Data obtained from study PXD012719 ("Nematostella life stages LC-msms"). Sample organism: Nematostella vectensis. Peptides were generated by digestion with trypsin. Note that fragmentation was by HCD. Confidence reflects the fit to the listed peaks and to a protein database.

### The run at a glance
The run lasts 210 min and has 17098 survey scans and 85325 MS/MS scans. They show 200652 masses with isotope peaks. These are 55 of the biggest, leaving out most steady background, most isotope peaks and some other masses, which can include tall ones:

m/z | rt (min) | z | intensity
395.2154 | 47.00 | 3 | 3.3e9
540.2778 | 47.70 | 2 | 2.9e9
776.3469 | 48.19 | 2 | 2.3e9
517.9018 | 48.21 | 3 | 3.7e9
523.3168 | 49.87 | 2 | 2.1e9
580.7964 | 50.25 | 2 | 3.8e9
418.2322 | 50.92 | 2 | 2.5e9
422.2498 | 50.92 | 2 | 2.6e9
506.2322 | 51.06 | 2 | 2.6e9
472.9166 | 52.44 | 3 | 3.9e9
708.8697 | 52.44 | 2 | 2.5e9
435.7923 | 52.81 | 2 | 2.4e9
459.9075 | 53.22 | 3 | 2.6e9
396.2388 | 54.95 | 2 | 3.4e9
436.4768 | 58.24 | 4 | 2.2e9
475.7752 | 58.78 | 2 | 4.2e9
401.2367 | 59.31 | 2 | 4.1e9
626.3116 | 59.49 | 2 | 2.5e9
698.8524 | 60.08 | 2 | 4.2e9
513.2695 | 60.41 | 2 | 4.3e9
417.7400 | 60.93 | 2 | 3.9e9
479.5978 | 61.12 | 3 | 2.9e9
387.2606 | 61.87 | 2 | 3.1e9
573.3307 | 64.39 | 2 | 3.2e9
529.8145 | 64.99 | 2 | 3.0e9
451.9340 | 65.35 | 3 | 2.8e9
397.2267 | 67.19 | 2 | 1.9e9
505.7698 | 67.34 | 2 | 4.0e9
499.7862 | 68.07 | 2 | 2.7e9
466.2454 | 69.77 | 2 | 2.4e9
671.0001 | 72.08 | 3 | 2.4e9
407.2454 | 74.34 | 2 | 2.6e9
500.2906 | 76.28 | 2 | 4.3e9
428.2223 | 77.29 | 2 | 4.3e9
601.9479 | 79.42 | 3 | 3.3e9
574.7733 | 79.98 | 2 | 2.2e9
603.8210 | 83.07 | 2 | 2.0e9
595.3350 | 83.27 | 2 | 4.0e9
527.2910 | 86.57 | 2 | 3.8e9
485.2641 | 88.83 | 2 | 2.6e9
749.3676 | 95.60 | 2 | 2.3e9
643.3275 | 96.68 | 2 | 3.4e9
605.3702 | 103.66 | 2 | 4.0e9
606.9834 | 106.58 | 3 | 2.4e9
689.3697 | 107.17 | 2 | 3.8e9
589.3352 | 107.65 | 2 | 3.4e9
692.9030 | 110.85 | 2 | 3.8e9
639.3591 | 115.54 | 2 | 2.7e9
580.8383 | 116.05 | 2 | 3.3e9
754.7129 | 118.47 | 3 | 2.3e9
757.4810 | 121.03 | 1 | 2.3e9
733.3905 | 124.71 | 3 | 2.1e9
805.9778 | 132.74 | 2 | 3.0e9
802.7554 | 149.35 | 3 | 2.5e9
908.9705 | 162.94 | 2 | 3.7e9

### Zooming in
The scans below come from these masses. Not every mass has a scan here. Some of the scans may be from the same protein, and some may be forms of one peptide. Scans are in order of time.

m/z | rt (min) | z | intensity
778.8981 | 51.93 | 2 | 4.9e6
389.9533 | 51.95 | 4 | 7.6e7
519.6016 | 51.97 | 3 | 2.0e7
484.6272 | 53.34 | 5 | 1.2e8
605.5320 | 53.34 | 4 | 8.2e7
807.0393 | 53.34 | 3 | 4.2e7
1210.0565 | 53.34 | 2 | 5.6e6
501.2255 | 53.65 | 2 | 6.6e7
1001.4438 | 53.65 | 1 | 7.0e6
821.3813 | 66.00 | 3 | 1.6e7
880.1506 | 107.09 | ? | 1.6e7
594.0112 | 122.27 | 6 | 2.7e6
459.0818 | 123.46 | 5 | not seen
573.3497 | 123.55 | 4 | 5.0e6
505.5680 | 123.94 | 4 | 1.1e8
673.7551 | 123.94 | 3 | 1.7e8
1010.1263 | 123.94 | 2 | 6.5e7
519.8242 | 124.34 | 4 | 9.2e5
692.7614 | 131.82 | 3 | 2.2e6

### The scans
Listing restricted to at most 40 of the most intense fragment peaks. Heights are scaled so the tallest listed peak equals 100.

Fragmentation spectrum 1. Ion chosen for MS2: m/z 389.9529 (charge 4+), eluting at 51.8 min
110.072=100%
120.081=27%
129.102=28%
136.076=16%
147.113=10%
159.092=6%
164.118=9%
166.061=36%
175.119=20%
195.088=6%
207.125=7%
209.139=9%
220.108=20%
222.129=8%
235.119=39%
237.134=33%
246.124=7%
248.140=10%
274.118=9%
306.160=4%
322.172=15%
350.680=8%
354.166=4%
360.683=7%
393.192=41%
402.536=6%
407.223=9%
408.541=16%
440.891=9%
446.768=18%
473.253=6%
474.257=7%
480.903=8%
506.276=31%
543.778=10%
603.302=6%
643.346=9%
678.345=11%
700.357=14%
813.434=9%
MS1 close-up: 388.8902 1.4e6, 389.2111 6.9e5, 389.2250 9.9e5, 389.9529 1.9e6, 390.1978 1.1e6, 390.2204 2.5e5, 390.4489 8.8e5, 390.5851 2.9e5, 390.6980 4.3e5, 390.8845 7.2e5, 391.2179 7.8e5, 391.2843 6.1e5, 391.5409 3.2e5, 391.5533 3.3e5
Peak assignments: 175.119 (y1) | 306.160 (y2) | 393.192 (y3) | 506.276 (y4) | 322.172 (y5²⁺) | 700.357 (y6) | 350.680 (y6²⁺) | 813.434 (y7) | 407.223 (y7²⁺) | 543.778 (y9²⁺) | 408.541 (y10³⁺) | 440.891 (y11³⁺) | 237.134 (b2) | 603.302 (y10-H2O²⁺) | 209.139 (a2) | 195.088 (GH internal) | 207.125 (HP-CO internal) | 235.119 (HP internal) | 246.124 (SW-CO internal) | 274.118 (SW internal) | 110.072 (immonium H) | 159.092 (immonium W)
First choice: VHPHSWLGHISMR, very high
Protein: Uncharacterized protein (NEMVEDRAFT_v1g247592, A7SV43)

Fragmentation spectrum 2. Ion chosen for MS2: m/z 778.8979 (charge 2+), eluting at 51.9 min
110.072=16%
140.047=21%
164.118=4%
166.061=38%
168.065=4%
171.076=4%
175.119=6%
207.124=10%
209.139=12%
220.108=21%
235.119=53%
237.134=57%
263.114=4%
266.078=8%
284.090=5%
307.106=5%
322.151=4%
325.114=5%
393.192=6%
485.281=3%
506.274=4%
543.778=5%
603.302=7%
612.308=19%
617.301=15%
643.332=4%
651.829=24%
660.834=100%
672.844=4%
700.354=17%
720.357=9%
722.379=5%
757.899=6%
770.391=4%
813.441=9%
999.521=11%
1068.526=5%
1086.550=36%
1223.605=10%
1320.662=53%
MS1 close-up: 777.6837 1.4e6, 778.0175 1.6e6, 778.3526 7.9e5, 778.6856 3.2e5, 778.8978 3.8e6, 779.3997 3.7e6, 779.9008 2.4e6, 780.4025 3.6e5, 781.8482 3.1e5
The same neutral mass as scan 1, in a different charge state and at about the same time. The peaks in common include that scan's b2, y1, y3, y4, y6, y7 and y9²⁺.
Peak assignments: 175.119 (y1) | 393.192 (y3) | 506.274 (y4) | 643.332 (y5) | 700.354 (y6) | 813.441 (y7) | 999.521 (y8) | 1086.550 (y9) | 543.778 (y9²⁺) | 1223.605 (y10) | 612.308 (y10²⁺) | 1320.662 (y11) | 660.834 (y11²⁺) | 237.134 (b2) | 603.302 (y10-H2O²⁺) | 651.829 (y11-H2O²⁺) | 720.357 (y12-H2O²⁺) | 209.139 (a2) | 770.391 (prec-NH3²⁺) | 207.124 (HP-CO internal) | 235.119 (HP internal) | 322.151 (PHS internal) | 110.072 (immonium H)
First choice: VHPHSWLGHISMR, very high
Protein: Uncharacterized protein (NEMVEDRAFT_v1g247592, A7SV43)

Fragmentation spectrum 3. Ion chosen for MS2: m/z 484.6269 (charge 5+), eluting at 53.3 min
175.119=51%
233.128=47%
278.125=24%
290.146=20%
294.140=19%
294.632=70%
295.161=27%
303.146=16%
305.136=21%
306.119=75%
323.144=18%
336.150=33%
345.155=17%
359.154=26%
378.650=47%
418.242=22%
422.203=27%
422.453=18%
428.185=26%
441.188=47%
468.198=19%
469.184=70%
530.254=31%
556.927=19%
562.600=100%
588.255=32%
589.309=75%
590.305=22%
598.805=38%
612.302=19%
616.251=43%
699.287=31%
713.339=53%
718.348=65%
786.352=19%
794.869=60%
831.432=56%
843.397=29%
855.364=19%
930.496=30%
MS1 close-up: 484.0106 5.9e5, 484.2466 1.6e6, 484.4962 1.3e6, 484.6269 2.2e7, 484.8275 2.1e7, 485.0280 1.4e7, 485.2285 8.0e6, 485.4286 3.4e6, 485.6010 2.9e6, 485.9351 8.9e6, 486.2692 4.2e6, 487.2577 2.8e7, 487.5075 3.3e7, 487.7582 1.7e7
Peak assignments: 175.119 (y1) | 290.146 (y2) | 418.242 (y3) | 589.309 (y5) | 718.348 (y6) | 831.432 (y7) | 930.496 (y8) | 598.805 (y10²⁺) | 713.339 (y12²⁺) | 794.869 (y13²⁺) | 530.254 (y13³⁺) | 843.397 (y14²⁺) | 562.600 (y14³⁺) | 323.144 (b3) | 786.352 (y13-NH3²⁺) | 305.136 (b3-H2O) | 306.119 (b3-NH3) | 468.198 (b4-H2O) | 469.184 (b4-NH3) | 616.251 (b5-NH3) | 359.154 (b6-NH3²⁺)
First choice: QGHYFTPYNDHEVLEGNKDR, very high
Protein: Uncharacterized protein (NEMVEDRAFT_v1g247592, A7SV43)

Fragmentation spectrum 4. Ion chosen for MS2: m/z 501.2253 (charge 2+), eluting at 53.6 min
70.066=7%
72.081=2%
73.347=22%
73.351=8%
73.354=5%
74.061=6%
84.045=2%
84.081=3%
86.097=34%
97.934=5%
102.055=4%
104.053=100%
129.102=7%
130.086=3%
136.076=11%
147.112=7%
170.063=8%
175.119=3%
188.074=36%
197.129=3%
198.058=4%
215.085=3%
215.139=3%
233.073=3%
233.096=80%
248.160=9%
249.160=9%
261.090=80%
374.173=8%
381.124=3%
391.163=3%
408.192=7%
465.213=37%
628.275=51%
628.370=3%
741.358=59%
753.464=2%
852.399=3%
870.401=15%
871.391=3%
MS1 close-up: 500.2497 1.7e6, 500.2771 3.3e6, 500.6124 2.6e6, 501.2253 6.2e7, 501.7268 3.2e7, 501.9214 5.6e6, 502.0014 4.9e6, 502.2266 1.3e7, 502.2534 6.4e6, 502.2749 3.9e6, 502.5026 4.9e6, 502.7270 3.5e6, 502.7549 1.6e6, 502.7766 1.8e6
Peak assignments: 147.112 (y1) | 248.160 (y2) | 408.192 (y3) | 465.213 (y4) | 628.275 (y5) | 741.358 (y6) | 870.401 (y7) | 261.090 (b2) | 374.173 (b3) | 129.102 (y1-H2O) | 130.086 (y1-NH3) | 391.163 (y3-NH3) | 233.096 (a2) | 381.124 (YGC(cam) internal) | 74.061 (immonium T) | 84.045 (immonium E-H2O) | 84.081 (immonium K-NH3) | 86.097 (immonium L/I) | 102.055 (immonium E) | 104.053 (immonium M) | 136.076 (immonium Y)
First choice: MELYGC(cam)TK, very high
Protein: Uncharacterized protein (NEMVEDRAFT_v1g247592, A7SV43)

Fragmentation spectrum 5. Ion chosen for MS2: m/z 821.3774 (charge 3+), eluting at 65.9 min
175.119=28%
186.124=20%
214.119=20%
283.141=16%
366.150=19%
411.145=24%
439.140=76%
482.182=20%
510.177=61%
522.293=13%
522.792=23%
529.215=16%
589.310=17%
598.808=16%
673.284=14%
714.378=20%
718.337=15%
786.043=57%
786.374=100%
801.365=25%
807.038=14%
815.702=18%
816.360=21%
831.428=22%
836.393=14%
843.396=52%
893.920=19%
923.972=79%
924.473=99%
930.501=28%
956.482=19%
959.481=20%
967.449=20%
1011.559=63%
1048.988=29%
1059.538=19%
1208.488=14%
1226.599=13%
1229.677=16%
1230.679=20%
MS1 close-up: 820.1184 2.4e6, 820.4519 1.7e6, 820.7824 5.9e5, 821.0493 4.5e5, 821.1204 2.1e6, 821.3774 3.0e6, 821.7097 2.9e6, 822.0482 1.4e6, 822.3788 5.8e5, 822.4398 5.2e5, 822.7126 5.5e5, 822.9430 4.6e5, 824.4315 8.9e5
Relative to scan 3, the neutral mass is about 43.01 Da heavier. Recurring here: scan 3's y1, y5, y6, y7, y8, y10²⁺ and y14²⁺. Shifted by that mass: scan 3's b3 to 366.150.
Peak assignments: 175.119 (y1) | 589.310 (y5) | 718.337 (y6) | 831.428 (y7) | 930.501 (y8) | 1059.538 (y9) | 598.808 (y10²⁺) | 843.396 (y14²⁺) | 893.920 (y15²⁺) | 967.449 (y16²⁺) | 1048.988 (y17²⁺) | 366.150 (b3) | 529.215 (b4) | 816.360 (b13²⁺) | 815.702 (prec-NH3³⁺)
First choice: (carb)-QGHYFTPYNDHEVLEGNKDR, moderate
Protein: Uncharacterized protein (NEMVEDRAFT_v1g247592, A7SV43), if the peptide is right

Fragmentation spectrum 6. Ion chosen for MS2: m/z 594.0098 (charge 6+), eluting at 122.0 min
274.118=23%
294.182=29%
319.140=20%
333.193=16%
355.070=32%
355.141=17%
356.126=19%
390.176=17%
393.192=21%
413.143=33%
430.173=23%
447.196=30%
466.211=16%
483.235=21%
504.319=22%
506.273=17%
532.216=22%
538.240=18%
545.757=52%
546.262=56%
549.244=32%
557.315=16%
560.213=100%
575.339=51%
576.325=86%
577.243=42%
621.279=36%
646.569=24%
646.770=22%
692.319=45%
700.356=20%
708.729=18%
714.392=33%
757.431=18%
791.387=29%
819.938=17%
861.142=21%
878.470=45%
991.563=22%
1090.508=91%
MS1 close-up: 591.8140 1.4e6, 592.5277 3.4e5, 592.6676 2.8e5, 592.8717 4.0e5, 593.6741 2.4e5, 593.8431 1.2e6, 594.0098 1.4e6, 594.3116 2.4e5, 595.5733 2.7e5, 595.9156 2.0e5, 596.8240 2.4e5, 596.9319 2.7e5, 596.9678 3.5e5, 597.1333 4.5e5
Peak assignments: 393.192 (y3) | 506.273 (y4) | 700.356 (y6) | 757.431 (y19³⁺) | 861.142 (y22³⁺)
First choice: NTIVGHILKPTIFALLLRVHPHSWLGHISMR at M+2, low
Protein: Uncharacterized protein (NEMVEDRAFT_v1g247592, A7SV43), if the peptide is right

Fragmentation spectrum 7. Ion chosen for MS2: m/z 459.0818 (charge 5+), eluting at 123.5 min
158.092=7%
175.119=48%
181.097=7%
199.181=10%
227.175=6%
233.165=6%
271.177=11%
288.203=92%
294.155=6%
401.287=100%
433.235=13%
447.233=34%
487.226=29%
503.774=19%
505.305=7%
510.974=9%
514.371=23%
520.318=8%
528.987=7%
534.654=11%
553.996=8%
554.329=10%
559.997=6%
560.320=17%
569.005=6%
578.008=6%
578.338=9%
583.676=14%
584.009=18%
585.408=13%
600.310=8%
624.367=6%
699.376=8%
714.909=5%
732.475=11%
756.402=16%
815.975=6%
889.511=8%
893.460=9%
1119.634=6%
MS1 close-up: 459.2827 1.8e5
Peak assignments: 175.119 (y1) | 288.203 (y2) | 401.287 (y3) | 514.371 (y4) | 585.408 (y5) | 732.475 (y6) | 487.226 (b4) | 600.310 (b5) | 699.376 (b6) | 756.402 (b7) | 893.460 (b8) | 447.233 (b8²⁺) | 503.774 (b9²⁺) | 1119.634 (b10) | 560.320 (b10²⁺) | 624.367 (b11²⁺) | 158.092 (y1-NH3) | 271.177 (y2-NH3) | 199.181 (IL-CO internal) | 227.175 (IL internal) | 294.155 (VGH internal)
First choice: DRNTIVGHILKPTIFALLLR at M+1, very high
Protein: Uncharacterized protein (NEMVEDRAFT_v1g247592, A7SV43)

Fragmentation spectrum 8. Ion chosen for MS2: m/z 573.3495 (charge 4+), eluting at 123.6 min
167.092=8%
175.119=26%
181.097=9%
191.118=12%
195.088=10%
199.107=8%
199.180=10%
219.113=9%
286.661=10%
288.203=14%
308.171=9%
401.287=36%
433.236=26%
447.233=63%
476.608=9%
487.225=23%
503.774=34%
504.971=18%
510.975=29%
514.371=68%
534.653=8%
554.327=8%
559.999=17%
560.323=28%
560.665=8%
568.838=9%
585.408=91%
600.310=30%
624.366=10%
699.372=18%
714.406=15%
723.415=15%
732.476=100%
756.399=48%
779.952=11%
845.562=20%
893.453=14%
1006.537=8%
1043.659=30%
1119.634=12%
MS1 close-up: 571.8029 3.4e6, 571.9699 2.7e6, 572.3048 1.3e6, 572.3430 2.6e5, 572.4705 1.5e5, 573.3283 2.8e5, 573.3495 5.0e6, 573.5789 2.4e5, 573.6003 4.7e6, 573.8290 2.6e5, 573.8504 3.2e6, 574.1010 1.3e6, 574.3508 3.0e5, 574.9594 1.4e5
Peak assignments: 175.119 (y1) | 288.203 (y2) | 401.287 (y3) | 514.371 (y4) | 585.408 (y5) | 732.476 (y6) | 845.562 (y7) | 1043.659 (y9) | 487.225 (b4) | 600.310 (b5) | 699.372 (b6) | 756.399 (b7) | 893.453 (b8) | 447.233 (b8²⁺) | 1006.537 (b9) | 503.774 (b9²⁺) | 1119.634 (b10) | 624.366 (b11²⁺) | 723.415 (b13²⁺) | 779.952 (b14²⁺) | 714.406 (b13-H2O²⁺) | 167.092 (GH-CO internal) | 181.097 (PT-H2O internal) | 191.118 (FA-CO internal) | 195.088 (GH internal) | 199.107 (PT internal) | 219.113 (FA internal) | 308.171 (GHI internal)
First choice: DRNTIVGHILKPTIFALLLR, very high
Protein: Uncharacterized protein (NEMVEDRAFT_v1g247592, A7SV43)

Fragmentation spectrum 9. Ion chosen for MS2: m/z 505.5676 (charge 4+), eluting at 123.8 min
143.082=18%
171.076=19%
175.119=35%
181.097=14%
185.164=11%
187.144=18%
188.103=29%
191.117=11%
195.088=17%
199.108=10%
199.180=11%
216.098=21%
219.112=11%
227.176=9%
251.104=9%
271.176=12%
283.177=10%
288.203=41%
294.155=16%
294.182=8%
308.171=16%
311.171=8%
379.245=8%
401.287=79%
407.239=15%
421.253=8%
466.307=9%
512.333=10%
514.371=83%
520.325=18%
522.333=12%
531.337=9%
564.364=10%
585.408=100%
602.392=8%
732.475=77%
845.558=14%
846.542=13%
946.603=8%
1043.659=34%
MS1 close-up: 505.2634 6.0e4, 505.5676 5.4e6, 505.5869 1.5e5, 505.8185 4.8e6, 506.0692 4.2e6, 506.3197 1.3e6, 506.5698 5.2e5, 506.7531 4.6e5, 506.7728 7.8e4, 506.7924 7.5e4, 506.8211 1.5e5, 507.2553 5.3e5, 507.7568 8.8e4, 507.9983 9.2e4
Compared with scan 8, this peptide measures about 271.13 Da lighter. Recurring here: scan 8's y1, y2, y3, y4, y5, y6, y7 and y9. Shifted by that mass: that scan's b4 to 216.098 (b2 here).
Peak assignments: 175.119 (y1) | 288.203 (y2) | 401.287 (y3) | 514.371 (y4) | 585.408 (y5) | 732.475 (y6) | 845.558 (y7) | 946.603 (y8) | 1043.659 (y9) | 522.333 (y9²⁺) | 512.333 (y13³⁺) | 531.337 (y14³⁺) | 564.364 (y15³⁺) | 216.098 (b2) | 271.176 (y2-NH3) | 311.171 (b3-H2O) | 188.103 (a2) | 181.097 (PT-H2O internal) | 191.117 (FA-CO internal) | 195.088 (GH internal) | 199.108 (PT internal) | 199.180 (IL-CO internal) | 219.112 (FA internal) | 227.176 (IL internal) | 294.155 (VGH internal) | 308.171 (GHI internal) | 407.239 (IVGH internal) | 421.253 (GHIL internal)
First choice: NTIVGHILKPTIFALLLR, very high
Protein: Uncharacterized protein (NEMVEDRAFT_v1g247592, A7SV43)

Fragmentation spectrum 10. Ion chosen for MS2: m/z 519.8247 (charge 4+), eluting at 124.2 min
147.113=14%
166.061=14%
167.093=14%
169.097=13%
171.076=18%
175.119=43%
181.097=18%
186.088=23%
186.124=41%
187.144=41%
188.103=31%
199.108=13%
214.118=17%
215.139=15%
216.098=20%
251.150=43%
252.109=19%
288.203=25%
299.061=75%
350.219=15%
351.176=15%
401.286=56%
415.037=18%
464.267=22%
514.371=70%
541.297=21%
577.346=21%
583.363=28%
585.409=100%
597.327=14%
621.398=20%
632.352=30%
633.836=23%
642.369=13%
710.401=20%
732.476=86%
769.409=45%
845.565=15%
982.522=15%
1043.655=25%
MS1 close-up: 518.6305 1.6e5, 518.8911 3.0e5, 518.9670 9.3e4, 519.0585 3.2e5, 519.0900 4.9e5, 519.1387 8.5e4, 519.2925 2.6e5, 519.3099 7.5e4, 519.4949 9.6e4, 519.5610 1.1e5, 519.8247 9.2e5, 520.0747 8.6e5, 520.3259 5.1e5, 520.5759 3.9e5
Peak assignments: 175.119 (y1) | 288.203 (y2) | 401.286 (y3) | 514.371 (y4) | 585.409 (y5) | 732.476 (y6) | 845.565 (y7) | 1043.655 (y9) | 583.363 (y15³⁺) | 216.098 (b2) | 188.103 (a2) | 181.097 (PT-H2O internal) | 187.144 (TI-CO internal) | 199.108 (PT internal) | 215.139 (TI internal) | 252.109 (GH(cam) internal) | 351.176 (VGH(cam) internal)
First choice: NTIVGH(cam)ILKPTIFALLLR, low; or NTIVGHILK(cam)PTIFALLLR, very low
Localization is not certain.
Protein: Uncharacterized protein (NEMVEDRAFT_v1g247592, A7SV43), if the peptide is right

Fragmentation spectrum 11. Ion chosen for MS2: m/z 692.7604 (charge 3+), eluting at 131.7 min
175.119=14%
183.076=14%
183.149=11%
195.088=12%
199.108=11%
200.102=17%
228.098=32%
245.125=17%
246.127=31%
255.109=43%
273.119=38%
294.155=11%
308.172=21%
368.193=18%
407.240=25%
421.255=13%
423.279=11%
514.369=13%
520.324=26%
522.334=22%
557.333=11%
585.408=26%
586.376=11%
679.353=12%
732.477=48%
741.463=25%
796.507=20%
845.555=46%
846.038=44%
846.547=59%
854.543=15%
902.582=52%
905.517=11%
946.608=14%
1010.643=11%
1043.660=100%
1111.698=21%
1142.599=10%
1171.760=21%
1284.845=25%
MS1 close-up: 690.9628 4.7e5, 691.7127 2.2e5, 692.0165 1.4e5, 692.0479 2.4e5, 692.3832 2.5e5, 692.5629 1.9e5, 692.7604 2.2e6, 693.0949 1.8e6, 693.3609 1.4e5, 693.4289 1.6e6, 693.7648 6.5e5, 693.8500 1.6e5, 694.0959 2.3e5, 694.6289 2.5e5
Against scan 9, this peptide measures about 57.02 Da heavier. Shared peaks include scan 9's y1, y4, y5, y6, y7, y8, y9 and y9²⁺. Moved by the same mass: that scan's b2 to 273.119.
Peak assignments: 175.119 (y1) | 514.369 (y4) | 585.408 (y5) | 732.477 (y6) | 845.555 (y7) | 423.279 (y7²⁺) | 946.608 (y8) | 1043.660 (y9) | 522.334 (y9²⁺) | 1171.760 (y10) | 586.376 (y10²⁺) | 1284.845 (y11) | 796.507 (y14²⁺) | 846.038 (y15²⁺) | 902.582 (y16²⁺) | 273.119 (b2) | 679.353 (b6) | 905.517 (b8) | 255.109 (b2-H2O) | 368.193 (b3-H2O) | 557.333 (b10-NH3²⁺) | 245.125 (a2) | 195.088 (GH internal) | 199.108 (PT internal) | 294.155 (VGH internal) | 308.172 (GHI internal) | 407.240 (IVGH internal) | 421.255 (GHIL internal) | 846.547 (y15²⁺ 13C)
First choice: (cam)-NTIVGHILKPTIFALLLR, moderate
Protein: Uncharacterized protein (NEMVEDRAFT_v1g247592, A7SV43), if the peptide is right

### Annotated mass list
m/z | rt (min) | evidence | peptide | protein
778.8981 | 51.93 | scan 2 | VHPHSWLGHISMR | Uncharacterized protein (A7SV43)
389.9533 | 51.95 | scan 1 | VHPHSWLGHISMR | Uncharacterized protein (A7SV43)
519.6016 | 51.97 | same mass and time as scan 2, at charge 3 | VHPHSWLGHISMR | Uncharacterized protein (A7SV43)
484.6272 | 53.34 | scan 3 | QGHYFTPYNDHEVLEGNKDR | Uncharacterized protein (A7SV43)
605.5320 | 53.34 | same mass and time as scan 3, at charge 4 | QGHYFTPYNDHEVLEGNKDR | Uncharacterized protein (A7SV43)
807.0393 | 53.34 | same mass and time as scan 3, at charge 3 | QGHYFTPYNDHEVLEGNKDR | Uncharacterized protein (A7SV43)
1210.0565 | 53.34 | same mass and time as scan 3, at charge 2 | QGHYFTPYNDHEVLEGNKDR | Uncharacterized protein (A7SV43)
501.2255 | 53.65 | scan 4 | MELYGC(cam)TK | Uncharacterized protein (A7SV43)
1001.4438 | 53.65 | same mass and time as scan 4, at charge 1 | MELYGC(cam)TK | Uncharacterized protein (A7SV43)
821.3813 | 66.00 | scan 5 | (carb)-QGHYFTPYNDHEVLEGNKDR (uncertain) | Uncharacterized protein (A7SV43), if the peptide is right
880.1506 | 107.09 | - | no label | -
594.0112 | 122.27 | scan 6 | NTIVGHILKPTIFALLLRVHPHSWLGHISMR at M+2 (uncertain) | Uncharacterized protein (A7SV43), if the peptide is right
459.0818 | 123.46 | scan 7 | DRNTIVGHILKPTIFALLLR at M+1 | Uncharacterized protein (A7SV43)
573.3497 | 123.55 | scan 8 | DRNTIVGHILKPTIFALLLR | Uncharacterized protein (A7SV43)
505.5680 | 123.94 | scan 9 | NTIVGHILKPTIFALLLR | Uncharacterized protein (A7SV43)
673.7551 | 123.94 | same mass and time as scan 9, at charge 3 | NTIVGHILKPTIFALLLR | Uncharacterized protein (A7SV43)
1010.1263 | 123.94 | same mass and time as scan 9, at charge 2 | NTIVGHILKPTIFALLLR | Uncharacterized protein (A7SV43)
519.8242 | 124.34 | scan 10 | NTIVGH(cam)ILKPTIFALLLR (only a guess) | Uncharacterized protein (A7SV43), if the peptide is right
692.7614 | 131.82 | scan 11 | (cam)-NTIVGHILKPTIFALLLR (uncertain) | Uncharacterized protein (A7SV43), if the peptide is right

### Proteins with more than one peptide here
- Scans 1, 2, 3, 4, 7, 8 and 9: 5 peptides of Uncharacterized protein (NEMVEDRAFT_v1g247592, A7SV43). These scans cover residues 744-802 of its 1323 residues. Scans 5, 6, 10 and 11 may belong here too.